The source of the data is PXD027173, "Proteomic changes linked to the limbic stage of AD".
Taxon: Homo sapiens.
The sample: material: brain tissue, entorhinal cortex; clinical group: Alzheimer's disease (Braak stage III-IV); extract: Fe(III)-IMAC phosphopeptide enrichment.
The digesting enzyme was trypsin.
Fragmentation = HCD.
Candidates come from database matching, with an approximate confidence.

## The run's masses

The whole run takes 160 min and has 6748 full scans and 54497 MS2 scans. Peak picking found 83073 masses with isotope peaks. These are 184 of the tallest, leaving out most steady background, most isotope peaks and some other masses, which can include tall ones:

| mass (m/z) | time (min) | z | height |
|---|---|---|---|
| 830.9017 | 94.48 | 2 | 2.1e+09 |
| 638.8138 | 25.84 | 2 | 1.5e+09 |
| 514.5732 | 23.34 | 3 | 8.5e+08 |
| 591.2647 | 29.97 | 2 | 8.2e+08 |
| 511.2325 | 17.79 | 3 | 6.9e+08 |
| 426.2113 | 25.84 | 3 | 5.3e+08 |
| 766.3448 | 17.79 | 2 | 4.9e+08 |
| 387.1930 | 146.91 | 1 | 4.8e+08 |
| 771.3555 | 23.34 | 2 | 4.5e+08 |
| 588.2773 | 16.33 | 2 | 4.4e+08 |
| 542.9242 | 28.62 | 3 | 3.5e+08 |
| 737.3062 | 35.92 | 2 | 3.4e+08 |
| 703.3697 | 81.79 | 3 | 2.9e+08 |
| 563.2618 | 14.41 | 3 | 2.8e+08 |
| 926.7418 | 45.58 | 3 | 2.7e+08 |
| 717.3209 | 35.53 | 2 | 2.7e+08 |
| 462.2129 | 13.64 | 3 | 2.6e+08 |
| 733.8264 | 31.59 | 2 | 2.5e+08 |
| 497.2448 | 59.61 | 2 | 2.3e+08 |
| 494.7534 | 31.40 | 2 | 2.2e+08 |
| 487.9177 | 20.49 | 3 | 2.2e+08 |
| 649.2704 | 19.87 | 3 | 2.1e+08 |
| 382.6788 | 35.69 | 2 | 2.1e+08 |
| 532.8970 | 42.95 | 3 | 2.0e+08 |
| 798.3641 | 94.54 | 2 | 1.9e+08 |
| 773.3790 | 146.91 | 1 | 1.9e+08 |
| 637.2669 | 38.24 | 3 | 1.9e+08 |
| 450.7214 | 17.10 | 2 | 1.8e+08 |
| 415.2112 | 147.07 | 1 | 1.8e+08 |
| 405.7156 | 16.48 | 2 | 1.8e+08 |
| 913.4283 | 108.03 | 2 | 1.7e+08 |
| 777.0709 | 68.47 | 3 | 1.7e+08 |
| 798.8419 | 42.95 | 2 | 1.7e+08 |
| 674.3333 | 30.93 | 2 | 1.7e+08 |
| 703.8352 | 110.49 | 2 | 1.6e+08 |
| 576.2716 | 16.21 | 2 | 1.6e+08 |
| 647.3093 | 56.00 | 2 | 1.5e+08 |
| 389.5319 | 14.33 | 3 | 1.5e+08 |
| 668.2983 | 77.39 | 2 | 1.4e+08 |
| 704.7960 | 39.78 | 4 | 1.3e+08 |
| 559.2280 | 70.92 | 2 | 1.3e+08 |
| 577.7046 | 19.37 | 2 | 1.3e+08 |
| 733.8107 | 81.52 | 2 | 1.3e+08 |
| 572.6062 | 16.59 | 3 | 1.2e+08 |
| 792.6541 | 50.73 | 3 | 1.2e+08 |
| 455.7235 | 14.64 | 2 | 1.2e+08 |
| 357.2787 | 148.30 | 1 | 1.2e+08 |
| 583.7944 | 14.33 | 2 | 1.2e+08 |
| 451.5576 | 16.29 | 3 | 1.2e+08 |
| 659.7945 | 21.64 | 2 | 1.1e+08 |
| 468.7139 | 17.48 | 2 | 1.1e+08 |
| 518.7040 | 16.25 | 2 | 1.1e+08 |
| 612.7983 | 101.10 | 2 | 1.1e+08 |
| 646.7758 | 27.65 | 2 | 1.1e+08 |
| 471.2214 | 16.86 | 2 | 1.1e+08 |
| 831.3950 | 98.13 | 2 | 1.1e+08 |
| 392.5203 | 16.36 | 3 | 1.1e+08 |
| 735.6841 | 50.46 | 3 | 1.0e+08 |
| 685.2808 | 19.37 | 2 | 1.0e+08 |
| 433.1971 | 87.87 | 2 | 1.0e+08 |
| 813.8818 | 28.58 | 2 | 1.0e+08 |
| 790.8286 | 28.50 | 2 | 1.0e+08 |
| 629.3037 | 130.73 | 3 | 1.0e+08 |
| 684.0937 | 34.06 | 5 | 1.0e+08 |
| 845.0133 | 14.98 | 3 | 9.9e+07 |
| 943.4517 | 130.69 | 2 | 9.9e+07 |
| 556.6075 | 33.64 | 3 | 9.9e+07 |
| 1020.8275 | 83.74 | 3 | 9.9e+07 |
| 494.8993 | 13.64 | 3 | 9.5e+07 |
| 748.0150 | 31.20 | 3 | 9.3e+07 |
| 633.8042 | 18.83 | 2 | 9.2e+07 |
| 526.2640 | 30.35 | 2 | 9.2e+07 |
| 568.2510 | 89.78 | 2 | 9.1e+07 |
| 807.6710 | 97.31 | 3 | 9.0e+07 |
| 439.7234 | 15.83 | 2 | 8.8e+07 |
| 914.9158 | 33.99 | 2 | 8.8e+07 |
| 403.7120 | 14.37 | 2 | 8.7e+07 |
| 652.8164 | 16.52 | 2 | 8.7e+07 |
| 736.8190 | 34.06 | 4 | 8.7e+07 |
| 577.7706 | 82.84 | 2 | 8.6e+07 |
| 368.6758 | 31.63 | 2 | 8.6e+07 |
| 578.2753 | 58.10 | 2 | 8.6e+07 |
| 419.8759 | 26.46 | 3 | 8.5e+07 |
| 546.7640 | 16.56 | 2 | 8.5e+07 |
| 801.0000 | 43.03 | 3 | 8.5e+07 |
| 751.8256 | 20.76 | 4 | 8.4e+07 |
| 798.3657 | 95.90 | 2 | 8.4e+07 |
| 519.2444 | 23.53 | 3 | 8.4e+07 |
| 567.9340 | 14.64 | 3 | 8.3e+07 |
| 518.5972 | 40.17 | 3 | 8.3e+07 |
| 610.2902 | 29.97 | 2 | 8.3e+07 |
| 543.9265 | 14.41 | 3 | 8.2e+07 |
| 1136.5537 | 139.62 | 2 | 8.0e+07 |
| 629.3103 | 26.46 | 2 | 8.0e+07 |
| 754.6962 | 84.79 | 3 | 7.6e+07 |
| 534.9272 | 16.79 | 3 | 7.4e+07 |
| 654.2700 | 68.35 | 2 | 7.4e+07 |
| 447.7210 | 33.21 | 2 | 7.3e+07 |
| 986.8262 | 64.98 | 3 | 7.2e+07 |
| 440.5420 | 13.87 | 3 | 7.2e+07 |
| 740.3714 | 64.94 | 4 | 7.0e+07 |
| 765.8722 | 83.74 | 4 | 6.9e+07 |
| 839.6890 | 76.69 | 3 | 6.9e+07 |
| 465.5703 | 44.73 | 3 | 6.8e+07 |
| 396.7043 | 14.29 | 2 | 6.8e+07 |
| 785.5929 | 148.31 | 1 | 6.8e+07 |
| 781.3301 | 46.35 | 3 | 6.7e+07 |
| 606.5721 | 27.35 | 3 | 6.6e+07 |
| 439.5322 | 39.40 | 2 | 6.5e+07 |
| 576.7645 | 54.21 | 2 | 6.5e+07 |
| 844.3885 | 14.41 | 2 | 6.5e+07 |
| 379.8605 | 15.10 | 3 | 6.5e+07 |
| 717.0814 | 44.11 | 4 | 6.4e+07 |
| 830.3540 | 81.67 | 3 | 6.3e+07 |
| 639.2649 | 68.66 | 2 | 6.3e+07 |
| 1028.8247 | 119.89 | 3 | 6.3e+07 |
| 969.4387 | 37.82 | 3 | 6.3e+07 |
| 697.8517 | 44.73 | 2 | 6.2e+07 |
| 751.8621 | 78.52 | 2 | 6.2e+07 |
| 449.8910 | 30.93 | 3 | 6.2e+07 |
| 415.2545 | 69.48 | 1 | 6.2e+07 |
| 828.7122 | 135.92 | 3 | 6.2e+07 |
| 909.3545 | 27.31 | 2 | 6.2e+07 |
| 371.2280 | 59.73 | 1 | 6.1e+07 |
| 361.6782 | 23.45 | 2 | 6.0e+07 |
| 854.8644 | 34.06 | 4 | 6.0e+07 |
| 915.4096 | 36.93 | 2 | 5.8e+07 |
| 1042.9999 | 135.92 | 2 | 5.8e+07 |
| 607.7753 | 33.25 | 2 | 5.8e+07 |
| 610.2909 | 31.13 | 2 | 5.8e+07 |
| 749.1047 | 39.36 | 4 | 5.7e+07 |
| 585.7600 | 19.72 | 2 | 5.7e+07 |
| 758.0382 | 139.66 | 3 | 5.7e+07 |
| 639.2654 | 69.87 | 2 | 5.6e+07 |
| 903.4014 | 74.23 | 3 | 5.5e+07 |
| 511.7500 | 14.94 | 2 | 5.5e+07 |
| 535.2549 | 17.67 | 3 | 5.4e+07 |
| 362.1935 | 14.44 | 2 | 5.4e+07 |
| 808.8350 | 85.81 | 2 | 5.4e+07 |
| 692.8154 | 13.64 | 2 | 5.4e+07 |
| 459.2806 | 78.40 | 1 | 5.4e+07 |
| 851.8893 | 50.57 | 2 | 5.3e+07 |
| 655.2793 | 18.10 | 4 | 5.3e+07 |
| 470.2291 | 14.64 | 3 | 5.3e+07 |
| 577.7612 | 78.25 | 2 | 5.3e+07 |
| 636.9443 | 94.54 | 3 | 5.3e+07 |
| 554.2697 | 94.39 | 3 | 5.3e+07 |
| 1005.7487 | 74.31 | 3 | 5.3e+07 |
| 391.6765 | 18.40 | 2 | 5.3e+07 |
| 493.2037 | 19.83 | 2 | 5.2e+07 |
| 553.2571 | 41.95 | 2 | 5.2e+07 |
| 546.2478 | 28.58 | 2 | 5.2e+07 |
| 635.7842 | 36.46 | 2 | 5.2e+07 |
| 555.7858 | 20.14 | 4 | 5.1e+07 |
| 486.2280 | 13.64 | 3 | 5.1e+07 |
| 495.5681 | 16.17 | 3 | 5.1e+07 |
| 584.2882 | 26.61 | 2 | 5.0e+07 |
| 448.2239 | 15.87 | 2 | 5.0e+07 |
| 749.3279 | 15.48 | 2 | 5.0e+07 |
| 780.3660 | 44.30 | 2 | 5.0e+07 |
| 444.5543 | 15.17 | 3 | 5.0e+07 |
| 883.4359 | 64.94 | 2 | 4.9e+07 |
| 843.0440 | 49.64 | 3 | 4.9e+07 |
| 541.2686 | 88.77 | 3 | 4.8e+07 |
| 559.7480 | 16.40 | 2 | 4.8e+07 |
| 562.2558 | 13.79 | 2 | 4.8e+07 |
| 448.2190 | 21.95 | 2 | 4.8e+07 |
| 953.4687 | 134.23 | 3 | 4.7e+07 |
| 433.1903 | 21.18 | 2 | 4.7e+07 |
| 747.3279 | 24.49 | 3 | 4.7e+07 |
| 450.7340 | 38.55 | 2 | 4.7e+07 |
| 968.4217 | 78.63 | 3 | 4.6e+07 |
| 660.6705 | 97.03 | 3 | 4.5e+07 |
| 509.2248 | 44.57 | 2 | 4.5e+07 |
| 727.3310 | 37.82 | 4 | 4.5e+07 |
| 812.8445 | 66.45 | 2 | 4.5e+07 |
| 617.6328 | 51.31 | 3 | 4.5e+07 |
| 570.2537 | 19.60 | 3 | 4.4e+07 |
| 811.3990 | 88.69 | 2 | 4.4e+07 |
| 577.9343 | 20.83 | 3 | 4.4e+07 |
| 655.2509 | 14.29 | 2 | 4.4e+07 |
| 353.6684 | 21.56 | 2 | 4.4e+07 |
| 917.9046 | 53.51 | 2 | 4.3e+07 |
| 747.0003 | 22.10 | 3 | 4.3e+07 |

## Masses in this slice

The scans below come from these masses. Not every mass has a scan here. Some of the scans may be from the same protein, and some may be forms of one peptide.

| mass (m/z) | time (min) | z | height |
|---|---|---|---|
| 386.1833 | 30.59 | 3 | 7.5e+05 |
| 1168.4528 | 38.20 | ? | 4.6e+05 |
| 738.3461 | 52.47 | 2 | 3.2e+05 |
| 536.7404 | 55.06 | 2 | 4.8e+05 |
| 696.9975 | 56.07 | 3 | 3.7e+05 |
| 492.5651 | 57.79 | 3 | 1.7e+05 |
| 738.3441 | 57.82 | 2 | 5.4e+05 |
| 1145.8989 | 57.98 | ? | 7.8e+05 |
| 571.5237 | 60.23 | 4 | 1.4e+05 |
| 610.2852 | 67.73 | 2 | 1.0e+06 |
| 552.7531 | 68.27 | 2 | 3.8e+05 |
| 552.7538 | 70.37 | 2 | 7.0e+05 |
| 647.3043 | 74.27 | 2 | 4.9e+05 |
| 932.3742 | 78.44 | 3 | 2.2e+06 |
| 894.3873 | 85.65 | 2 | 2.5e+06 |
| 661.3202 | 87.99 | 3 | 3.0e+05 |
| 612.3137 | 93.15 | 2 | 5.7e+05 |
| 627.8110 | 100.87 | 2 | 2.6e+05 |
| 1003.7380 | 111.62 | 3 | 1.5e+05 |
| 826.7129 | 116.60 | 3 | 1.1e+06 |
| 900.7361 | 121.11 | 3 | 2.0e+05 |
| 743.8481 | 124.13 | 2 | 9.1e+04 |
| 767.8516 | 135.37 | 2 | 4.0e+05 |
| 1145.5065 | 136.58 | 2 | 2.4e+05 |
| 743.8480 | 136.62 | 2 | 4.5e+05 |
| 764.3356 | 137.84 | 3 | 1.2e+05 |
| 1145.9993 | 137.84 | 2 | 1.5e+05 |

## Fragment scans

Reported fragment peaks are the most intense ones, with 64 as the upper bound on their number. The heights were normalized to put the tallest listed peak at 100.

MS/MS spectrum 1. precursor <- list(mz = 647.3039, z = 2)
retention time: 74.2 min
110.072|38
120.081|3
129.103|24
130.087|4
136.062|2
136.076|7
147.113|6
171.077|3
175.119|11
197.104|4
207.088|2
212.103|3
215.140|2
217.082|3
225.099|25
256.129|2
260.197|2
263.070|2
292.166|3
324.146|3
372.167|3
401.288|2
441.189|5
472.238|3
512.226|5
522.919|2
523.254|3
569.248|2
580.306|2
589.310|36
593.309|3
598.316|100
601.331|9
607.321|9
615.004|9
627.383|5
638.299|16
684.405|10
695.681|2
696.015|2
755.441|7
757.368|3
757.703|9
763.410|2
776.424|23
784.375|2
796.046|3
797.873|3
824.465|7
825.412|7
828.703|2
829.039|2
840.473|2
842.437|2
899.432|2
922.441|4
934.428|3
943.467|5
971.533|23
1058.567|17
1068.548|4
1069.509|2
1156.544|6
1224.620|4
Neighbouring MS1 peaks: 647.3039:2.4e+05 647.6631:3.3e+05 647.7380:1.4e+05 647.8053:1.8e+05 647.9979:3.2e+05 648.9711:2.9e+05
Assignment: HSFS[Phospho]AGPELLR
Confidence: firm
Peak identities: [(110.07, "Imm-H"), (120.08, "Imm-F"), (175.12, "y1"), (197.10, "a2"), (207.09, "b2-H2O"), (225.10, "b2"), (372.17, "b3"), (401.29, "y3"), (441.19, "b4-H3PO4"), (512.23, "b5-H3PO4"), (569.25, "b6-H3PO4"), (598.32, "parent-H3PO4++"), (627.38, "y5"), (638.30, "parent-H2O++"), (684.41, "y6"), (755.44, "y7"), (824.47, "y8-H3PO4"), (922.44, "y8"), (971.53, "y9-H3PO4"), (1058.57, "y10-H3PO4"), (1069.51, "y9"), (1156.54, "y10")]

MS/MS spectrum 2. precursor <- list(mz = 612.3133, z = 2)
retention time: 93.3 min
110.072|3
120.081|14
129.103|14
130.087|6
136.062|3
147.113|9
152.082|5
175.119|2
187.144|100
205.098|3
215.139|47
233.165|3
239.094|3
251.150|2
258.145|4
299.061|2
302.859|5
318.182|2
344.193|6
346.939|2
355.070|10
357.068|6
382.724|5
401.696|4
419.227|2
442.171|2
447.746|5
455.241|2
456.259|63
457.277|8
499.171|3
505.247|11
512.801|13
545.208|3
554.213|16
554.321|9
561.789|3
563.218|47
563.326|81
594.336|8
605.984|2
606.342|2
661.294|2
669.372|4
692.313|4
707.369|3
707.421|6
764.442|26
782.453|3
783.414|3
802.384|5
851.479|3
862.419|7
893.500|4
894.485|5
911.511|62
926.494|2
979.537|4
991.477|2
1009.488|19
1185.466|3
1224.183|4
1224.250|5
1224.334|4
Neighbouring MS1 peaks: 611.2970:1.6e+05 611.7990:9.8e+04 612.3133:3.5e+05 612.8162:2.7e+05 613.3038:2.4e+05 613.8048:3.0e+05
Assignment: TLFGLHLS[Phospho]QK
Confidence: firm
Peak identities: [(110.07, "Imm-H"), (120.08, "Imm-F"), (129.10, "y1-H2O"), (130.09, "y1-NH3"), (147.11, "y1"), (187.14, "a2"), (205.10, "internal FG"), (215.14, "b2"), (251.15, "internal LH"), (258.15, "y2-NH3"), (318.18, "internal LFG"), (344.19, "b3-H2O"), (382.72, "b7-H2O++"), (419.23, "b4"), (442.17, "y3"), (455.24, "internal FGLH"), (456.26, "y8-H3PO4++"), (457.28, "y4-H3PO4"), (505.25, "y8++"), (512.80, "y9-H3PO4++"), (561.79, "y9++"), (563.33, "parent-H3PO4++"), (594.34, "y5-H3PO4"), (669.37, "b6"), (692.31, "y5"), (707.42, "y6-H3PO4"), (764.44, "b7-H2O"), (782.45, "b7"), (851.48, "b8-H3PO4"), (862.42, "y7"), (911.51, "y8-H3PO4"), (979.54, "b9-H3PO4"), (991.48, "y8-H2O"), (1009.49, "y8")]

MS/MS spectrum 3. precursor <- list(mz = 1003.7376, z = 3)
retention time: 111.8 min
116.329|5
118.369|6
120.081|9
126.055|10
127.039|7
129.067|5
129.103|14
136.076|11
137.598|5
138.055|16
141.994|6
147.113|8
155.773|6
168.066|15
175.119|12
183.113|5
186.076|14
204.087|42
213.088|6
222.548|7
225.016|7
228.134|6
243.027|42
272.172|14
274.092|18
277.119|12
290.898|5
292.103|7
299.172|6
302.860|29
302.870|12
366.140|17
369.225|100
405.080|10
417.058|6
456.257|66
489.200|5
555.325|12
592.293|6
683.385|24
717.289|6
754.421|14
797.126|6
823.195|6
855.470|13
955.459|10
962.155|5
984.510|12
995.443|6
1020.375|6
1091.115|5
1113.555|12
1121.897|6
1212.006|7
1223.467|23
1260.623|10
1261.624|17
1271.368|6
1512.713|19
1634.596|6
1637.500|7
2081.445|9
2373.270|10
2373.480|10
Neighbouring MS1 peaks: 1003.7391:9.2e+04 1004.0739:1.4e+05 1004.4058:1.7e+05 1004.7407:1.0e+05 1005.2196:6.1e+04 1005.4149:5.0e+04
Assignment: S[Phospho]TDSSQQC[Carbamidomethyl]SSEDEDIFEETAQVSPPR
Confidence: speculative
Alternatives: STDS[Phospho]SQQC[Carbamidomethyl]SSEDEDIFEETAQVSPPR (speculative); STDSS[Phospho]QQC[Carbamidomethyl]SSEDEDIFEETAQVSPPR (speculative); ST[Phospho]DSSQQC[Carbamidomethyl]SSEDEDIFEETAQVSPPR (speculative)
The fragments leave the site open.
Peak identities, taking the likeliest candidate: [(120.08, "Imm-F"), (175.12, "y1"), (272.17, "y2"), (299.17, "internal AQV"), (369.23, "y3"), (456.26, "y4"), (555.33, "y5"), (683.39, "y6"), (754.42, "y7"), (855.47, "y8"), (984.51, "y9"), (1113.56, "y10"), (1260.62, "y11")]

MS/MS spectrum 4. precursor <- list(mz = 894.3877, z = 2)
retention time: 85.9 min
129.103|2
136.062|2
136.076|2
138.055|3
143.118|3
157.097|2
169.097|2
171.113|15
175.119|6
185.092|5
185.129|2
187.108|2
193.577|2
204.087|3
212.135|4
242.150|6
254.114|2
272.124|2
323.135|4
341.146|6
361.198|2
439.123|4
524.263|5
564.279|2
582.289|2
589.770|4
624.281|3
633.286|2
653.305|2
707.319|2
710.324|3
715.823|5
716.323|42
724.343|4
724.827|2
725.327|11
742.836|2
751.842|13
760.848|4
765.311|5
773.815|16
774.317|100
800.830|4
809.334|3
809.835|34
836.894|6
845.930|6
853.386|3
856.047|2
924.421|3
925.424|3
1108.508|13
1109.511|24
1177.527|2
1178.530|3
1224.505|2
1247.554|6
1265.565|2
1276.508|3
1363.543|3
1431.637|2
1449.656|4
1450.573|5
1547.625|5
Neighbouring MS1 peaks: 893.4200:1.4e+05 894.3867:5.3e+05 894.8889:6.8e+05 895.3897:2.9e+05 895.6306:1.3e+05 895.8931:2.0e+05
Assignment: VAAPSSS[Phospho]PSAEAEYWR
Confidence: fair
Alternatives: VAAPSS[Phospho]SPSAEAEYWR (speculative); VAAPS[Phospho]SSPSAEAEYWR (speculative)
The fragments leave the site open.
Peak identities, taking the likeliest candidate: [(136.08, "Imm-Y"), (143.12, "a2"), (171.11, "b2"), (175.12, "y1"), (242.15, "b3"), (254.11, "internal PSS-H2O"), (272.12, "internal PSS"), (361.20, "y2"), (439.12, "internal PSSS[Phospho]"), (524.26, "y3"), (582.29, "b7-H3PO4"), (653.31, "y4"), (707.32, "y5-NH3"), (724.34, "y5"), (724.83, "y13-H3PO4++"), (773.82, "y13++"), (809.33, "y14++"), (853.39, "y6"), (924.42, "y7"), (925.42, "y7 M+1"), (1108.51, "y9"), (1177.53, "y10-H3PO4")]

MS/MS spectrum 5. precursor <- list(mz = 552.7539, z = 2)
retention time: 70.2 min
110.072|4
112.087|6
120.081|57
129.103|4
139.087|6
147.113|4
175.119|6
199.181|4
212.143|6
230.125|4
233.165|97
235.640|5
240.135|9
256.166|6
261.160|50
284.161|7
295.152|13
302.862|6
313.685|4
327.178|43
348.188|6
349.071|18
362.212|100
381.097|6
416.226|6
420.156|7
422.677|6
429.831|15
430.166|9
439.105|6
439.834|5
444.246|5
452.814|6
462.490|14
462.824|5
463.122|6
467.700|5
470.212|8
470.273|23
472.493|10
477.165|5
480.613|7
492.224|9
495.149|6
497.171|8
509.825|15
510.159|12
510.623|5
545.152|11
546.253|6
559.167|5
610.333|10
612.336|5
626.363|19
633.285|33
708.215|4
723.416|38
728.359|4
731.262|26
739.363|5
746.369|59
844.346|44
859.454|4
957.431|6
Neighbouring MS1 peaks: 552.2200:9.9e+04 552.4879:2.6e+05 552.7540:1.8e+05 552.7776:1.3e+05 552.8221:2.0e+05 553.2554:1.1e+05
Assignment: FLLSES[Phospho]GSGK
Confidence: fair
Alternatives: FLLS[Phospho]ESGSGK (speculative)
The fragments leave the site open.
Peak identities, taking the likeliest candidate: [(120.08, "Imm-F"), (129.10, "y1-H2O"), (147.11, "y1"), (233.17, "a2"), (261.16, "b2"), (348.19, "y4"), (422.68, "y8++"), (470.21, "y9-H2O++"), (497.17, "y5-H2O"), (546.25, "y6-H3PO4"), (633.29, "y7-H3PO4"), (731.26, "y7"), (746.37, "y8-H3PO4"), (844.35, "y8"), (859.45, "y9-H3PO4"), (957.43, "y9")]

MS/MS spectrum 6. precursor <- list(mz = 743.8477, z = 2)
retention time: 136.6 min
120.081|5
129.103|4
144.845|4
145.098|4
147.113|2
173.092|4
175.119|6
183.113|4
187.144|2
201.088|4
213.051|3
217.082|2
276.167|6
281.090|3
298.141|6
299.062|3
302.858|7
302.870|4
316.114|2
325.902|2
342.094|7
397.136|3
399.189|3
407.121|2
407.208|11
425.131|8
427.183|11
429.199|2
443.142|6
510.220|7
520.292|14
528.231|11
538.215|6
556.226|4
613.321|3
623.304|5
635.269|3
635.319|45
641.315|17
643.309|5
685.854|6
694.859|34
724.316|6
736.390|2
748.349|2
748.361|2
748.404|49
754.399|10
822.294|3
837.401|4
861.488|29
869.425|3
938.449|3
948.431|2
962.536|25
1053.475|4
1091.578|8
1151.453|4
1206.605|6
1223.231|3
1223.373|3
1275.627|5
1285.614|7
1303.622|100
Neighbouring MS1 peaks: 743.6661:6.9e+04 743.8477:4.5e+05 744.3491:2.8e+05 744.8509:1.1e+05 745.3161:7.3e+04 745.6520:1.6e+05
Assignment: LS[Phospho]DETLIDIMTR
Confidence: firm
Peak identities: [(175.12, "y1"), (183.11, "b2-H3PO4"), (276.17, "y2"), (281.09, "b2"), (298.14, "b3-H3PO4"), (407.21, "y3"), (427.18, "b4-H3PO4"), (520.29, "y4"), (528.23, "b5-H3PO4"), (635.32, "y5"), (641.32, "b6-H3PO4"), (694.86, "parent-H3PO4++"), (748.40, "y6"), (754.40, "b7-H3PO4"), (861.49, "y7"), (869.43, "b8-H3PO4"), (962.54, "y8"), (1091.58, "y9"), (1206.61, "y10"), (1275.63, "y11-H3PO4")]

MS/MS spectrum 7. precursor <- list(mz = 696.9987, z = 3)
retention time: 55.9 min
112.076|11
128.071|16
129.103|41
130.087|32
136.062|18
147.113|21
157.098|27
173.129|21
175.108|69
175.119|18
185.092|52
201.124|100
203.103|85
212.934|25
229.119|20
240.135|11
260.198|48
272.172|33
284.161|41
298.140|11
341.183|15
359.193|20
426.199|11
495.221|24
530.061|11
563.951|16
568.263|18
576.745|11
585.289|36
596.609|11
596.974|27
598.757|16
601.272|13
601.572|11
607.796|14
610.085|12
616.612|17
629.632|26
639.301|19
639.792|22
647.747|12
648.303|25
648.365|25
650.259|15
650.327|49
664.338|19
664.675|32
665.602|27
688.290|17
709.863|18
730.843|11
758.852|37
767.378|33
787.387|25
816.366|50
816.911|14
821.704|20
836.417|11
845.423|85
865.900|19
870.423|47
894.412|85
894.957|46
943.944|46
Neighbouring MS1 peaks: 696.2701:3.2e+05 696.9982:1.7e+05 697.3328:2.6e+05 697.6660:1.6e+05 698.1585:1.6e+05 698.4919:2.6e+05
Assignment: TTVGVDGSLYKT[Phospho]HPQYSR
Confidence: good
Peak identities: [(129.10, "internal VG-CO"), (157.10, "internal VG"), (173.13, "internal TV-CO"), (175.11, "a2"), (175.12, "y1"), (185.09, "b2-H2O"), (201.12, "internal TV"), (203.10, "b2"), (284.16, "b3-H2O"), (341.18, "b4-H2O"), (359.19, "b4"), (596.61, "y15+++"), (629.63, "y16+++"), (650.33, "y5"), (664.34, "parent-H3PO4+++"), (664.68, "parent-H3PO4+++ M+1"), (709.86, "y12-H3PO4++"), (758.85, "y12++"), (767.38, "y13-H3PO4++"), (787.39, "y6"), (816.37, "y13++"), (816.91, "y14-H3PO4++"), (845.42, "y15-H3PO4++"), (865.90, "y14++"), (870.42, "y7-H3PO4"), (894.41, "y15++"), (894.96, "y16-H3PO4++"), (943.94, "y16++")]

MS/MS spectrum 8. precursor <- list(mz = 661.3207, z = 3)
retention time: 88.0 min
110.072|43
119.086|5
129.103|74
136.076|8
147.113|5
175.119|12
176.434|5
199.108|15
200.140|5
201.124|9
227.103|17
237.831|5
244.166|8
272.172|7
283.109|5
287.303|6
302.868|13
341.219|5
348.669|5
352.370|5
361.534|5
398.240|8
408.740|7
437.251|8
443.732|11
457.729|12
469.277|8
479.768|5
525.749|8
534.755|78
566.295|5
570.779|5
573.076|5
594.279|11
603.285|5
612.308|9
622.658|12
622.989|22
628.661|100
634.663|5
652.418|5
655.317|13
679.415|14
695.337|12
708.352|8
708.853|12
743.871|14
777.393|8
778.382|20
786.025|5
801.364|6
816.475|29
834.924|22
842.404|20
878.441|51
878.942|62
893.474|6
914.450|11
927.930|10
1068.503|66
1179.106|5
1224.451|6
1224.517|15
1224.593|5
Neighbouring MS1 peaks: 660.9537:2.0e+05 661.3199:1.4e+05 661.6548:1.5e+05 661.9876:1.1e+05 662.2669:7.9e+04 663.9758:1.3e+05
Assignment: KSLS[Phospho]APLHPEFEEVYR
Confidence: firm
Peak identities: [(110.07, "Imm-H"), (136.08, "Imm-Y"), (175.12, "y1"), (199.11, "b2-NH3"), (201.12, "internal SL"), (227.10, "internal PE"), (398.24, "b4-H3PO4"), (408.74, "b8-H3PO4++"), (437.25, "y3"), (457.73, "b8++"), (469.28, "b5-H3PO4"), (525.75, "y8-H2O++"), (534.76, "y8++"), (566.30, "y4"), (570.78, "b10++"), (594.28, "y9-H2O++"), (603.29, "y9++"), (628.66, "parent-H3PO4+++"), (655.32, "parent-H2O+++"), (679.42, "b7-H3PO4"), (695.34, "y5"), (708.35, "y11++"), (708.85, "y11++ M+1"), (743.87, "y12++"), (777.39, "b7"), (778.38, "y13-H3PO4++"), (816.48, "b8-H3PO4"), (834.92, "y14-H3PO4++"), (842.40, "y6"), (878.44, "y15-H3PO4++"), (878.94, "y15-H3PO4++ M+1"), (914.45, "b8"), (1068.50, "y8")]

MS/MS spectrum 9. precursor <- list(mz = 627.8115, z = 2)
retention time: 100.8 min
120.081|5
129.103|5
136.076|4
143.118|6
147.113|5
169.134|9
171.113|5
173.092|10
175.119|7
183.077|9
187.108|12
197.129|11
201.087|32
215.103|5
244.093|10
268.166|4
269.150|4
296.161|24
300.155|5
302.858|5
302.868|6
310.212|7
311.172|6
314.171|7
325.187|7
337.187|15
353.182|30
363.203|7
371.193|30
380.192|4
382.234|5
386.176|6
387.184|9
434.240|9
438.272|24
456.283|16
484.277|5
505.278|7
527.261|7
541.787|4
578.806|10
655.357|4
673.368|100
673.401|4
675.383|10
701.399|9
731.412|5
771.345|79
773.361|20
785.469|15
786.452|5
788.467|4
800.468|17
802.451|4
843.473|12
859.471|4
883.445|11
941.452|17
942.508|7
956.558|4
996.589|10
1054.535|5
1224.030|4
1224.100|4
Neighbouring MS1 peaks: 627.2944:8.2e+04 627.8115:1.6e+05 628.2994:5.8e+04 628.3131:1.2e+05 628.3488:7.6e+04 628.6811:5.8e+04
Assignment: EALGIPAAAS[Phospho]FK
Confidence: firm
Peak identities: [(120.08, "Imm-F"), (129.10, "y1-H2O"), (143.12, "internal LG-CO"), (147.11, "y1"), (171.11, "internal LG"), (173.09, "a2"), (183.08, "b2-H2O"), (201.09, "b2"), (268.17, "internal GIP"), (296.16, "b3-H2O"), (311.17, "internal PAAA"), (314.17, "b3"), (337.19, "y7-H3PO4++"), (353.18, "b4-H2O"), (363.20, "y3-H3PO4"), (371.19, "b4"), (386.18, "y7++"), (434.24, "y4-H3PO4"), (456.28, "a5"), (484.28, "b5"), (505.28, "y5-H3PO4"), (673.37, "y7-H3PO4"), (771.35, "y7"), (786.45, "y8-H3PO4"), (843.47, "y9-H3PO4"), (941.45, "y9"), (956.56, "y10-H3PO4"), (1054.54, "y10")]

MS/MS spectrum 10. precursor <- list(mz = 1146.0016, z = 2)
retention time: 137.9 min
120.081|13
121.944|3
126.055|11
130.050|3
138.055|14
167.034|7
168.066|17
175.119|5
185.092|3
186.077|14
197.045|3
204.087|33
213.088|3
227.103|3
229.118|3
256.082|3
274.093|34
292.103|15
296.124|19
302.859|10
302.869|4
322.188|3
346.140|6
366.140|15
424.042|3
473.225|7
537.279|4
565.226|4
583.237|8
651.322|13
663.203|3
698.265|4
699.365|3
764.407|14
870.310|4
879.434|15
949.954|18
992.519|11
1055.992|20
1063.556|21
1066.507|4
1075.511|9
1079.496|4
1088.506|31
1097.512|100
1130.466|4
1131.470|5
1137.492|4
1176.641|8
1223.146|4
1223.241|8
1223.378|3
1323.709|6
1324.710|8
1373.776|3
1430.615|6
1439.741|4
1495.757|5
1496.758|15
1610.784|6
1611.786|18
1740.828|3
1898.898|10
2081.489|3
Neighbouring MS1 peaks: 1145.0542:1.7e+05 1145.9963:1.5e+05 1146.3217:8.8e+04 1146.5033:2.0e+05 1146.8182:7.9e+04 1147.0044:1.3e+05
Assignment: T[Phospho]PDGTEN[Deamidated]GDFLALDLGGTNFR
Confidence: good
Peak identities: [(120.08, "Imm-F"), (175.12, "y1"), (296.12, "b3-H3PO4"), (322.19, "y2"), (537.28, "y4"), (583.24, "b6-H3PO4"), (651.32, "y6"), (663.20, "b6-H2O"), (698.27, "b7-H3PO4"), (764.41, "y7"), (870.31, "b9-H3PO4"), (879.43, "y8"), (992.52, "y9"), (1063.56, "y10"), (1130.47, "b11-H3PO4"), (1131.47, "b11-H3PO4 M+1"), (1137.49, "parent-NH3++"), (1176.64, "y11"), (1323.71, "y12"), (1324.71, "y12 M+1"), (1495.76, "y14"), (1610.78, "y15")]

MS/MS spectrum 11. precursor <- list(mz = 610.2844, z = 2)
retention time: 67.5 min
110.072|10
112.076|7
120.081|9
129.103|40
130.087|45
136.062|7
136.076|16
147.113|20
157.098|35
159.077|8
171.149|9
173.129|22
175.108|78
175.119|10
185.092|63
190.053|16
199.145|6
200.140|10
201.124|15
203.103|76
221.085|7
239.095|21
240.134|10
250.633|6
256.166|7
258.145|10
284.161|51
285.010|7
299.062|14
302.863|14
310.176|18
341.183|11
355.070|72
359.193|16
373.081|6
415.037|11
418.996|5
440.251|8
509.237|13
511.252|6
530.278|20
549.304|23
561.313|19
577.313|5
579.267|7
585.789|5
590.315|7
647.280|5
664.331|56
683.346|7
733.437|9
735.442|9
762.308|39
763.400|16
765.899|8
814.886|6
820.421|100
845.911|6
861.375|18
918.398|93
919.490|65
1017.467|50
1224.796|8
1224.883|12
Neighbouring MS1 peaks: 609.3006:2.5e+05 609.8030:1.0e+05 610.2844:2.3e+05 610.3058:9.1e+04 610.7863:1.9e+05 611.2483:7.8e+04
Against scan 7, this peptide measures about 869.42 Da lighter. Recurring here: scan 7's b2 and b4. Moved by the same mass, divided by the ion's charge: that scan's y16++ to 509.24 (y9++ here).
Assignment: TTVGVDGS[Phospho]LYK
Confidence: firm
Peak identities: [(129.10, "y1-H2O"), (130.09, "y1-NH3"), (136.08, "Imm-Y"), (147.11, "y1"), (157.10, "internal VG"), (173.13, "internal TV-CO"), (175.11, "a2"), (185.09, "b2-H2O"), (201.12, "internal TV"), (203.10, "b2"), (240.13, "internal TVG-H2O"), (256.17, "internal VGV"), (258.15, "internal TVG"), (284.16, "b3-H2O"), (310.18, "y2"), (341.18, "b4-H2O"), (359.19, "b4"), (440.25, "b5-H2O"), (509.24, "y9++"), (549.30, "y5-H3PO4"), (647.28, "y5"), (664.33, "y6-H3PO4"), (762.31, "y6"), (763.40, "y7-H3PO4"), (820.42, "y8-H3PO4"), (861.38, "y7"), (918.40, "y8"), (919.49, "y9-H3PO4"), (1017.47, "y9")]

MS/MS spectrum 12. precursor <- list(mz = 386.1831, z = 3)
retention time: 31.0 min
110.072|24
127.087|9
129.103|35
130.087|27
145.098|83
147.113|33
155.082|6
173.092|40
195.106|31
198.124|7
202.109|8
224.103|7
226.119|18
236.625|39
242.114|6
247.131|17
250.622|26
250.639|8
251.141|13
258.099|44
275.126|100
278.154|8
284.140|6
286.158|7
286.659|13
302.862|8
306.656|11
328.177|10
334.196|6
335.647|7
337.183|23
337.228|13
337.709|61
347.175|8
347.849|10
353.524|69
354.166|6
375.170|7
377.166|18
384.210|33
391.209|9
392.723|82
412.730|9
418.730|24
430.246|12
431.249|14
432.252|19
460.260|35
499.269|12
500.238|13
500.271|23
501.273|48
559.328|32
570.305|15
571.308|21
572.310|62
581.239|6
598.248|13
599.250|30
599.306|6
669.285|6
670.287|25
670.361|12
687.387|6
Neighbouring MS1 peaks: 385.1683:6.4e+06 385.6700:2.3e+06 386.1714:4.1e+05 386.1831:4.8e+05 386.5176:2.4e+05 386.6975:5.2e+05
Assignment: HHPQVLS[Phospho]MK
Confidence: firm
Peak identities: [(110.07, "Imm-H"), (129.10, "y1-H2O"), (130.09, "y1-NH3"), (147.11, "y1"), (247.13, "a2"), (250.62, "b4++"), (275.13, "b2"), (278.15, "y2"), (347.18, "y3-H3PO4"), (353.52, "parent-H3PO4+++"), (354.17, "b3-H2O"), (391.21, "b7-H3PO4++"), (392.72, "y7-H3PO4++"), (460.26, "y4-H3PO4"), (500.24, "b4"), (559.33, "y5-H3PO4"), (571.31, "a5"), (599.31, "b5"), (687.39, "y6-H3PO4")]

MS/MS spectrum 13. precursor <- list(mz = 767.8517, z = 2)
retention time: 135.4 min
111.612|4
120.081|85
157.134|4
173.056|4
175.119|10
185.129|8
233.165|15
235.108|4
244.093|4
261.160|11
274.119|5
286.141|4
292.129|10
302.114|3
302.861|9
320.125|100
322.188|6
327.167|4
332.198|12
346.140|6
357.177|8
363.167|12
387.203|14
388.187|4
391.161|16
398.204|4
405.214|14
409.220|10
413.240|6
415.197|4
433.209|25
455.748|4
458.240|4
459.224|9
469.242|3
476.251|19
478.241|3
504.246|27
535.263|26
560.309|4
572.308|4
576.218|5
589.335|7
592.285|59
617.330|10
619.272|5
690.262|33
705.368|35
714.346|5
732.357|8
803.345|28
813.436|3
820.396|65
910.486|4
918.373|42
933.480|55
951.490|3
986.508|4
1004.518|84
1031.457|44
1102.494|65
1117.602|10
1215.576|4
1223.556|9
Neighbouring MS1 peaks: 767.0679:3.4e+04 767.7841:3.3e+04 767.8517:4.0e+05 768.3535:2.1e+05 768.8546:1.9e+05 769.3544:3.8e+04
Assignment: GDFIALDLGGS[Phospho]SFR
Confidence: good
Peak identities: [(120.08, "Imm-F"), (157.13, "internal IA-CO"), (173.06, "b2"), (175.12, "y1"), (185.13, "internal IA"), (233.17, "internal FI-CO"), (235.11, "internal SF"), (261.16, "internal FI"), (286.14, "internal DLG"), (292.13, "a3"), (302.11, "b3-H2O"), (320.13, "b3"), (322.19, "y2"), (332.20, "internal FIA"), (405.21, "a4"), (409.22, "y3"), (413.24, "internal IALD"), (415.20, "b4-H2O"), (433.21, "b4"), (476.25, "a5"), (478.24, "y4-H3PO4"), (504.25, "b5"), (535.26, "y5-H3PO4"), (576.22, "y4"), (589.34, "a6"), (592.29, "y6-H3PO4"), (617.33, "b6"), (690.26, "y6"), (705.37, "y7-H3PO4"), (714.35, "b7-H2O"), (732.36, "b7"), (803.35, "y7"), (820.40, "y8-H3PO4"), (918.37, "y8"), (933.48, "y9-H3PO4"), (1004.52, "y10-H3PO4"), (1031.46, "y9"), (1102.49, "y10"), (1117.60, "y11-H3PO4"), (1215.58, "y11")]

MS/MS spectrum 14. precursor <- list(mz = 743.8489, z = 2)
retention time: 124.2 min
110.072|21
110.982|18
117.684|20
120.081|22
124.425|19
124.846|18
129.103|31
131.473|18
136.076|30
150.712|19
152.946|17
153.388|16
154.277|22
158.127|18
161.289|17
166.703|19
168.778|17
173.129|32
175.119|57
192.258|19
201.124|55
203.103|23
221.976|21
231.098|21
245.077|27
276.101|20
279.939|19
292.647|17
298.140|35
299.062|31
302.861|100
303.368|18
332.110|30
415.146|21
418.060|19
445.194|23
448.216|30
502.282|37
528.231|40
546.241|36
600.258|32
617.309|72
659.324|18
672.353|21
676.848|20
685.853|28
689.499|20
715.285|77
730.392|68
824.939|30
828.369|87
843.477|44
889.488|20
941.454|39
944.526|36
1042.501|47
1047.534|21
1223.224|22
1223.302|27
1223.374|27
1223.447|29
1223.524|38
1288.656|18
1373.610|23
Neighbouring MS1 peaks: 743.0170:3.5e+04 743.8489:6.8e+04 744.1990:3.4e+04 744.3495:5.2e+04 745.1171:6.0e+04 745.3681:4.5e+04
Assignment: LSDETLIDIMT[Phospho]R
Confidence: firm
Peak identities: [(173.13, "a2"), (175.12, "y1"), (201.12, "b2"), (203.10, "internal ET-CO"), (231.10, "internal ET"), (245.08, "internal DE"), (298.14, "b3-H2O"), (332.11, "internal SDE"), (445.19, "b4"), (502.28, "y4-H3PO4"), (528.23, "b5-H2O"), (546.24, "b5"), (600.26, "y4"), (617.31, "y5-H3PO4"), (659.32, "b6"), (715.29, "y5"), (730.39, "y6-H3PO4"), (828.37, "y6"), (843.48, "y7-H3PO4"), (941.45, "y7"), (944.53, "y8-H3PO4"), (1042.50, "y8"), (1373.61, "y11")]

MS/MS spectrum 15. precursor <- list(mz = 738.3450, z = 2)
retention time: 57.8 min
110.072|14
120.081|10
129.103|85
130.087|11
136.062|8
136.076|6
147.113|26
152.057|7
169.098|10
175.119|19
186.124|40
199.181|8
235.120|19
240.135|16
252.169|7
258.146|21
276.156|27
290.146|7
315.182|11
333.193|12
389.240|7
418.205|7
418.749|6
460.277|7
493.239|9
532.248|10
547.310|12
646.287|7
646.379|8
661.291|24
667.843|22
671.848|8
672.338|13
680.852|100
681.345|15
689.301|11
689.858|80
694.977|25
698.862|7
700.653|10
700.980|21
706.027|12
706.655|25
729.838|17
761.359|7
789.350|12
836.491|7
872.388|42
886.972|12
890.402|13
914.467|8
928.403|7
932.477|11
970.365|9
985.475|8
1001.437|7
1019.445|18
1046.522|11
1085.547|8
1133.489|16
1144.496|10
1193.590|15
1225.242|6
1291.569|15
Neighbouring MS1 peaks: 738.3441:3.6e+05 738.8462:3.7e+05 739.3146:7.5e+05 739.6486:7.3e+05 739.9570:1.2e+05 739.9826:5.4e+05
Assignment: GKFNTS[Phospho]DVSAIEK
Confidence: good
Alternatives: GKFNT[Phospho]SDVSAIEK (speculative)
The fragments leave the site open.
Peak identities, taking the likeliest candidate: [(120.08, "Imm-F"), (129.10, "y1-H2O"), (130.09, "y1-NH3"), (147.11, "y1"), (169.10, "b2-NH3"), (186.12, "b2"), (258.15, "y2-H2O"), (276.16, "y2"), (315.18, "b3-H2O"), (333.19, "b3"), (389.24, "y3"), (460.28, "y4"), (547.31, "y5"), (646.38, "y6"), (928.40, "y8")]

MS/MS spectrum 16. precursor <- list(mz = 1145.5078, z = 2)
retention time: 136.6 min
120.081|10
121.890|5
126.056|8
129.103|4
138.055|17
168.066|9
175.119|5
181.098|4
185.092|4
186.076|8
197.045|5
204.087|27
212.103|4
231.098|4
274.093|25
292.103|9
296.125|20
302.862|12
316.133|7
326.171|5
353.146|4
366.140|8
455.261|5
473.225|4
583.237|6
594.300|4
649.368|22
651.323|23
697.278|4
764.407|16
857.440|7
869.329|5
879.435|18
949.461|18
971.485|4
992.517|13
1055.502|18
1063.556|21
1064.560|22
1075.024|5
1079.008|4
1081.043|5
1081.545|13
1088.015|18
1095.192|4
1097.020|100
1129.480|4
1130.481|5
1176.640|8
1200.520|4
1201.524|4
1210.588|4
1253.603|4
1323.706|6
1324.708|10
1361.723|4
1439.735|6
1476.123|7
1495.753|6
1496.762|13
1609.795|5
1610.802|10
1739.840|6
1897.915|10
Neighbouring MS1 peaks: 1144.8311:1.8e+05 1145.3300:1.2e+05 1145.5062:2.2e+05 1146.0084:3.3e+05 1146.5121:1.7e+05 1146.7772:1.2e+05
Compared with scan 10, the neutral mass is about 0.99 Da lighter. The peaks in common include scan 10's y6, y7, y8, y9, y10, y11, y12 and y14. Moved by the same mass: that scan's y15 to 1609.80.
Assignment: T[Phospho]PDGTENGDFLALDLGGTNFR
Confidence: firm
Peak identities: [(120.08, "Imm-F"), (175.12, "y1"), (181.10, "b2-H3PO4"), (296.13, "b3-H3PO4"), (353.15, "b4-H3PO4"), (583.24, "b6-H3PO4"), (594.30, "y5"), (651.32, "y6"), (697.28, "b7-H3PO4"), (764.41, "y7"), (869.33, "b9-H3PO4"), (879.44, "y8"), (992.52, "y9"), (1063.56, "y10"), (1064.56, "y10 M+1"), (1129.48, "b11-H3PO4"), (1130.48, "b11-H3PO4 M+1"), (1176.64, "y11"), (1200.52, "b12-H3PO4"), (1201.52, "b12-H3PO4 M+1"), (1323.71, "y12"), (1324.71, "y12 M+1"), (1495.75, "y14"), (1609.80, "y15"), (1610.80, "y15 M+1")]

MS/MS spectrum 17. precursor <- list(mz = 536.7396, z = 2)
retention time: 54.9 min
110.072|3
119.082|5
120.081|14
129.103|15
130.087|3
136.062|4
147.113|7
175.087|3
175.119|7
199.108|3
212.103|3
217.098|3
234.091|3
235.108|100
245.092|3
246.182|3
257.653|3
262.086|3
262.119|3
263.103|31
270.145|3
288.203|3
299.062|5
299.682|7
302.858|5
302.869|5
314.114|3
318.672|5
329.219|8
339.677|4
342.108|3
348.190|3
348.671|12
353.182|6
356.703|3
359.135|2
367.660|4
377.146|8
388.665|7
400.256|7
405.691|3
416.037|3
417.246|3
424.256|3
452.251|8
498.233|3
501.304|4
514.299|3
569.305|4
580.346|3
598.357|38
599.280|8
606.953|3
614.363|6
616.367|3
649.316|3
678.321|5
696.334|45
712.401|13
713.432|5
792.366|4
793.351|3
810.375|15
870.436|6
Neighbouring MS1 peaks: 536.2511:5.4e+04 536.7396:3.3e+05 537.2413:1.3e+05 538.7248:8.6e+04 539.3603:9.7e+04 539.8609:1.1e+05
Assignment: DFNPTAT[Phospho]VK
Confidence: firm
Peak identities: [(120.08, "Imm-F"), (129.10, "y1-H2O"), (130.09, "y1-NH3"), (147.11, "y1"), (199.11, "internal PT"), (212.10, "internal NP"), (235.11, "a2"), (245.09, "b2-H2O"), (246.18, "y2"), (262.12, "internal FN"), (263.10, "b2"), (270.15, "internal PTA"), (299.68, "y6-H3PO4++"), (329.22, "y3-H3PO4"), (348.67, "y6++"), (356.70, "y7-H3PO4++"), (359.14, "b3-H2O"), (377.15, "b3"), (400.26, "y4-H3PO4"), (405.69, "y7++"), (498.23, "y4"), (501.30, "y5-H3PO4"), (598.36, "y6-H3PO4"), (599.28, "y5"), (678.32, "y6-H2O"), (696.33, "y6"), (712.40, "y7-H3PO4"), (792.37, "y7-H2O"), (793.35, "y7-NH3"), (810.38, "y7")]

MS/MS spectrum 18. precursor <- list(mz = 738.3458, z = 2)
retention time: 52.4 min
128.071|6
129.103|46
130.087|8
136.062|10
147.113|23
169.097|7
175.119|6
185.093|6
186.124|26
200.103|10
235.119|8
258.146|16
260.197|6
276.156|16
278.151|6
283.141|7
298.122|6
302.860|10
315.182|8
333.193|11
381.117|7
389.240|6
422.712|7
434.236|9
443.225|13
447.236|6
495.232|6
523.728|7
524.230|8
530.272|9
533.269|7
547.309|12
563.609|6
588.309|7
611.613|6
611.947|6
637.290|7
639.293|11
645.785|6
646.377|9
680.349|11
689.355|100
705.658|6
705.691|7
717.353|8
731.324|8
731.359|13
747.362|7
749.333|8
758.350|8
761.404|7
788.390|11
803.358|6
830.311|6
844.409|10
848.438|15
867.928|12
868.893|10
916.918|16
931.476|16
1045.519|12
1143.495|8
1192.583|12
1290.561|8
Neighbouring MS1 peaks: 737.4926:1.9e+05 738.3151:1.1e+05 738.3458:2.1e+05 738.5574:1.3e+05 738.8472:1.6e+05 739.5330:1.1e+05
Same precursor as scan 15, but 5 min earlier. A modification may sit on another residue here, which would move the fragments between the two sites. Shared peaks include scan 15's b2, b3, y1, y2, y3, y5 and y6.
Assignment: GKFNT[Phospho]SDVSAIEK
Confidence: good
Alternatives: GKFNTS[Phospho]DVSAIEK (speculative)
The fragments leave the site open.
Peak identities, taking the likeliest candidate: [(129.10, "y1-H2O"), (130.09, "y1-NH3"), (147.11, "y1"), (169.10, "b2-NH3"), (186.12, "b2"), (258.15, "y2-H2O"), (276.16, "y2"), (315.18, "b3-H2O"), (333.19, "b3"), (389.24, "y3"), (447.24, "b4"), (530.27, "b5-H3PO4"), (547.31, "y5"), (645.79, "y11++"), (646.38, "y6"), (689.36, "parent-H3PO4++"), (761.40, "y7"), (830.31, "b7"), (848.44, "y8"), (931.48, "y9-H3PO4"), (1045.52, "y10-H3PO4"), (1143.50, "y10"), (1192.58, "y11-H3PO4"), (1290.56, "y11")]

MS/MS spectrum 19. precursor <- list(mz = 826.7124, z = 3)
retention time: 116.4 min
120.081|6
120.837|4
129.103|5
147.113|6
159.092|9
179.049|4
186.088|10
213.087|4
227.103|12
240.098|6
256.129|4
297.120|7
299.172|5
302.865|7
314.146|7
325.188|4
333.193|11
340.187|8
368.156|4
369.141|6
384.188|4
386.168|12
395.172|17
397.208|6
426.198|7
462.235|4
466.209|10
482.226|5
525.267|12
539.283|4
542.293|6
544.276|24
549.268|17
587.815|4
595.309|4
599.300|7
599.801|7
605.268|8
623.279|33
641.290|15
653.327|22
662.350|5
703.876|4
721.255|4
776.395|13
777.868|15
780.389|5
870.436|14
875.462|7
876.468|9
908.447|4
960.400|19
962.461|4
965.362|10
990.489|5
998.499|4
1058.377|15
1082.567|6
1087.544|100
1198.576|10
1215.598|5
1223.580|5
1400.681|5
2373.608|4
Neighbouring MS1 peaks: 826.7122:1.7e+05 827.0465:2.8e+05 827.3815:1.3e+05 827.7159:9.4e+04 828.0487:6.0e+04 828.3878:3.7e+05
Assignment: QSST[Phospho]PSAPELGQQPDVNISEWK
Confidence: tentative
Alternatives: QSS[Phospho]TPSAPELGQQPDVNISEWK (speculative); QSSTPS[Phospho]APELGQQPDVNISEWK (speculative); QS[Phospho]STPSAPELGQQPDVNISEWK (speculative)
The fragments leave the site open.
Peak identities, taking the likeliest candidate: [(129.10, "y1-H2O"), (147.11, "y1"), (159.09, "Imm-W"), (186.09, "internal GQ"), (213.09, "internal PD"), (227.10, "internal PE"), (256.13, "internal PSA"), (299.17, "internal LGQ"), (314.15, "internal GQQ"), (333.19, "y2"), (340.19, "internal PEL"), (386.17, "b4-H3PO4"), (397.21, "internal PELG"), (426.20, "internal PDVN"), (462.24, "y3"), (482.23, "internal PSAPE"), (525.27, "internal PELGQ"), (539.28, "internal PDVNI"), (544.28, "y9++"), (549.27, "y4"), (595.31, "internal PSAPEL"), (599.30, "y10-H2O++"), (599.80, "y10-H2O++ M+1"), (641.29, "b7-H3PO4"), (653.33, "internal PELGQQ"), (662.35, "y5"), (721.26, "b7-H2O"), (776.40, "y6"), (870.44, "y15++"), (875.46, "y7"), (965.36, "b9"), (990.49, "y8"), (1087.54, "y9"), (1198.58, "y10-NH3"), (1215.60, "y10"), (1400.68, "y12")]

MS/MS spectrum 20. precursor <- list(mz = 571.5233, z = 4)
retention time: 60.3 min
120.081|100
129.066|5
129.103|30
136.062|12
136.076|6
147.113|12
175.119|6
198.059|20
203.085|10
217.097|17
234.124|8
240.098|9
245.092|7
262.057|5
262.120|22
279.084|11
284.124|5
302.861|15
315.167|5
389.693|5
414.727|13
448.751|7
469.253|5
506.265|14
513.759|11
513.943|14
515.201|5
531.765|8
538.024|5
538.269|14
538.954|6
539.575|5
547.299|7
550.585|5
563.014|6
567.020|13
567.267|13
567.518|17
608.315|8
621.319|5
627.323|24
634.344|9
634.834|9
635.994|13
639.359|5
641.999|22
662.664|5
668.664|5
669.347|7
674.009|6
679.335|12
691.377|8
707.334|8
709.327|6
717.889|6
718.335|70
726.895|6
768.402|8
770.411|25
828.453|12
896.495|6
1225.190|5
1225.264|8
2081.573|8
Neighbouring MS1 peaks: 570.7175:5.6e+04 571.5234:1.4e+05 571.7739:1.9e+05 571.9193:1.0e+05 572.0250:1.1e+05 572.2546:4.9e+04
Assignment: FNT[Phospho]SDVSAIEKN[Deamidated]KEGLHNAK
Confidence: good
Peak identities: [(120.08, "Imm-F"), (129.10, "y1-H2O"), (147.11, "y1"), (234.12, "a2"), (245.09, "b2-NH3"), (262.12, "b2"), (315.17, "y3-NH3"), (448.75, "y8++"), (469.25, "y4"), (506.27, "y9++"), (513.94, "y14+++"), (567.02, "parent-H2O++++"), (567.27, "parent-NH3++++"), (567.52, "parent-NH3++++ M+1"), (634.83, "y11++"), (639.36, "y6"), (691.38, "y12++"), (717.89, "y13-H2O++"), (726.90, "y13++"), (768.40, "y7"), (770.41, "y14++"), (896.50, "y8")]

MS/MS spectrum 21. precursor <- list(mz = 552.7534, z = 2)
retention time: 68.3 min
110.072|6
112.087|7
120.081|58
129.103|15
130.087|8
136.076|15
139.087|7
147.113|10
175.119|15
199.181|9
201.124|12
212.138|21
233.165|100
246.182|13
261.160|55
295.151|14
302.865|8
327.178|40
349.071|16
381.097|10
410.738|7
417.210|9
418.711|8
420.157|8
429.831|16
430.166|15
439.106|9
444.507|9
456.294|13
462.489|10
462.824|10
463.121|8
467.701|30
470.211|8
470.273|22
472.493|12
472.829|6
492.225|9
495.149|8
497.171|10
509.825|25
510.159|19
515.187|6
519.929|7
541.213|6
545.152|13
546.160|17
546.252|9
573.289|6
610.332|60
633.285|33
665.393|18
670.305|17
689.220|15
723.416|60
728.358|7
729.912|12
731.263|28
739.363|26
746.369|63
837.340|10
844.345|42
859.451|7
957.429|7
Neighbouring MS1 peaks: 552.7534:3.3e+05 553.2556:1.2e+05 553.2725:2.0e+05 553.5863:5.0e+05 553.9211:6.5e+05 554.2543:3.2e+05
Assignment: FLLSES[Phospho]GSGK
Confidence: tentative
Alternatives: FLLSESGS[Phospho]GK (tentative)
The fragments leave the site open.
Peak identities, taking the likeliest candidate: [(120.08, "Imm-F"), (129.10, "y1-H2O"), (130.09, "y1-NH3"), (147.11, "y1"), (233.17, "a2"), (261.16, "b2"), (417.21, "y5-H3PO4"), (470.21, "y9-H2O++"), (515.19, "y5"), (546.25, "y6-H3PO4"), (633.29, "y7-H3PO4"), (731.26, "y7"), (746.37, "y8-H3PO4"), (844.35, "y8"), (859.45, "y9-H3PO4"), (957.43, "y9")]

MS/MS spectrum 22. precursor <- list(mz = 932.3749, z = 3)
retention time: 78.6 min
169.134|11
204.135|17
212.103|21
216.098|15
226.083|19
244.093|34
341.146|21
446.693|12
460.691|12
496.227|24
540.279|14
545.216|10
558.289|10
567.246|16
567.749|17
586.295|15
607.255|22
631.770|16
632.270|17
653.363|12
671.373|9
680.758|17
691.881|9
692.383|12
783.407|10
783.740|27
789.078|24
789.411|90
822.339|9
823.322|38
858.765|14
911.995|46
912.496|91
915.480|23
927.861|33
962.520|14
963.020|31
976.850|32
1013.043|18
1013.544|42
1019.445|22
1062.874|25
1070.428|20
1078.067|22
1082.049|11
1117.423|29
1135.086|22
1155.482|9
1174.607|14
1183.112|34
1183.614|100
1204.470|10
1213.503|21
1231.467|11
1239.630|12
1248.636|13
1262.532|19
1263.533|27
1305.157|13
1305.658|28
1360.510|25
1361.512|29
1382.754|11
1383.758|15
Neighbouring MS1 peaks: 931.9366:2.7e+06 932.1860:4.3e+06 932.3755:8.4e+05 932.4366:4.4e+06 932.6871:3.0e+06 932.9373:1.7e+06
Assignment: ATGSAGLLGDPEC[Carbamidomethyl]EGS[Phospho]PPEHS[Phospho]PEQGR
Confidence: tentative
Peak identities: [(212.10, "b3-H2O"), (540.28, "b7-H2O"), (558.29, "b7"), (586.30, "y5"), (607.26, "y10++"), (653.36, "b8-H2O"), (671.37, "b8"), (927.86, "y16-H3PO4++"), (976.85, "y16++"), (1062.87, "y18++"), (1070.43, "y19-H3PO4++"), (1155.48, "y21-H3PO4++"), (1204.47, "y21++"), (1213.50, "y10"), (1231.47, "y22-NH3++")]

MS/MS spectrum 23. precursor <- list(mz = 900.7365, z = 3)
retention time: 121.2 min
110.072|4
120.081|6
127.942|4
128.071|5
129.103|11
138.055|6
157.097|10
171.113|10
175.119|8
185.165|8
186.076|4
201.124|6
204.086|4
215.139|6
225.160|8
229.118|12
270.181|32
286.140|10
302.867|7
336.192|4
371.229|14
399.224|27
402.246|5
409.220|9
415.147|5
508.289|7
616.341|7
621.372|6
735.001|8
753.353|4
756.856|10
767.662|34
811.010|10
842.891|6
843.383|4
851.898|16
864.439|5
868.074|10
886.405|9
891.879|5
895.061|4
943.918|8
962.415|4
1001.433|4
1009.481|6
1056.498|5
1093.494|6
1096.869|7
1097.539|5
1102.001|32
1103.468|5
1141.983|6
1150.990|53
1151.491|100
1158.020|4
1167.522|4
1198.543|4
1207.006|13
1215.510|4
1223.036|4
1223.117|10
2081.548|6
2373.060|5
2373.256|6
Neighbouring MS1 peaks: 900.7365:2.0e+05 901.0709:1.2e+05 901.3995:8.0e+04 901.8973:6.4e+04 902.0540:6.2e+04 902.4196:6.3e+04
Assignment: LGVEPSDDDC[Carbamidomethyl]VSVQHVC[Carbamidomethyl]T[Phospho]IVSFR at M+1
Confidence: firm
Peak identities: [(110.07, "Imm-H"), (120.08, "Imm-F"), (171.11, "b2"), (175.12, "y1"), (270.18, "b3"), (286.14, "internal GVE"), (371.23, "a4"), (399.22, "b4"), (409.22, "y3"), (415.15, "internal PSDD"), (508.29, "y4"), (621.37, "y5"), (756.86, "y12++"), (864.44, "y7-H3PO4"), (886.41, "y14++"), (943.92, "y15++"), (962.42, "y7"), (1001.43, "y16++"), (1102.00, "y19-H3PO4++"), (1141.98, "y19-H2O++"), (1150.99, "y19++"), (1151.49, "y19++ M+1"), (1198.54, "y9"), (1207.01, "y20-NH3++"), (1215.51, "y20++")]

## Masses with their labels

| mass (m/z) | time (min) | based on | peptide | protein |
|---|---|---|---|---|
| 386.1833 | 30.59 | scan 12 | HHPQVLS[Phospho]MK | ATIC |
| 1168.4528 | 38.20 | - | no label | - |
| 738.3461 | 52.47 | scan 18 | GKFNT[Phospho]SDVSAIEK (site uncertain) | HK1 |
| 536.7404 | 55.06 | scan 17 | DFNPTAT[Phospho]VK | HK1 |
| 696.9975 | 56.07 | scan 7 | TTVGVDGSLYKT[Phospho]HPQYSR | HK1 |
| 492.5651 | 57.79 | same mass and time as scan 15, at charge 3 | GKFNTS[Phospho]DVSAIEK (site uncertain) | HK1 |
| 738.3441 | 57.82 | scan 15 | GKFNTS[Phospho]DVSAIEK (site uncertain) | HK1 |
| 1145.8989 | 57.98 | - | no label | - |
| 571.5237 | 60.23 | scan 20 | FNT[Phospho]SDVSAIEKN[Deamidated]KEGLHNAK | HK1 |
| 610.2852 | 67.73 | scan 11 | TTVGVDGS[Phospho]LYK | HK1 |
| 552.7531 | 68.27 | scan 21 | FLLSES[Phospho]GSGK (site uncertain) | HK1 |
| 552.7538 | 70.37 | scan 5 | FLLSES[Phospho]GSGK (site uncertain) | HK1 |
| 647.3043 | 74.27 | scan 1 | HSFS[Phospho]AGPELLR | ARFGEF3 |
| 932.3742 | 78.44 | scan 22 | ATGSAGLLGDPEC[Carbamidomethyl]EGS[Phospho]PPEHS[Phospho]PEQGR (uncertain) | ARFGEF3, if the peptide is right |
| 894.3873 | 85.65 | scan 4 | VAAPSSS[Phospho]PSAEAEYWR (site uncertain) | ARFGEF3 |
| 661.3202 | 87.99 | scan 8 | KSLS[Phospho]APLHPEFEEVYR | CCDC92 |
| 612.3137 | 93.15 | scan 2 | TLFGLHLS[Phospho]QK | ATIC |
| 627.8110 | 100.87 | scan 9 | EALGIPAAAS[Phospho]FK | ATIC |
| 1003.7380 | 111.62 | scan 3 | S[Phospho]TDSSQQC[Carbamidomethyl]SSEDEDIFEETAQVSPPR (only a guess) | ARFGEF3, if the peptide is right |
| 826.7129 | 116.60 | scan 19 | QSST[Phospho]PSAPELGQQPDVNISEWK (site uncertain) | PHKB (or a close relative) |
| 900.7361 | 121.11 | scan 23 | LGVEPSDDDC[Carbamidomethyl]VSVQHVC[Carbamidomethyl]T[Phospho]IVSFR at M+1 | HK1 |
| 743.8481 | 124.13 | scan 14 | LSDETLIDIMT[Phospho]R | HK1 |
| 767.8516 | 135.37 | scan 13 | GDFIALDLGGS[Phospho]SFR | HK1 |
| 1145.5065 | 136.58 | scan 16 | T[Phospho]PDGTENGDFLALDLGGTNFR | HK1 |
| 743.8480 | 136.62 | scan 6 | LS[Phospho]DETLIDIMTR | HK1 |
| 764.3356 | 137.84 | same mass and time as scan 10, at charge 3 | T[Phospho]PDGTEN[Deamidated]GDFLALDLGGTNFR | HK1 |
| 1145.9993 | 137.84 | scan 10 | T[Phospho]PDGTEN[Deamidated]GDFLALDLGGTNFR | HK1 |

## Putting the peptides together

- Scans 1 and 4: 2 peptides of Brefeldin A-inhibited guanine nucleotide-exchange protein 3 (ARFGEF3, Q5TH69). These scans cover residues 1645-1660 and 2078-2088 of its 2177 residues. Scans 3 and 22 may belong here too.
- Scans 2, 9 and 12: 3 peptides of Bifunctional purine biosynthesis protein ATIC (ATIC, P31939). These scans cover residues 255-266, 380-389 and 469-477 of its 592 residues.
- Scans 5, 6, 7, 10, 11, 13, 14, 15, 16, 17, 18, 20, 21 and 23: 10 peptides of Hexokinase-1 (HK1, P19367). These scans cover residues 31-42, 54-62, 78-91, 332-353, 359-381, 408-425, 442-451 and 519-539 of its 917 residues.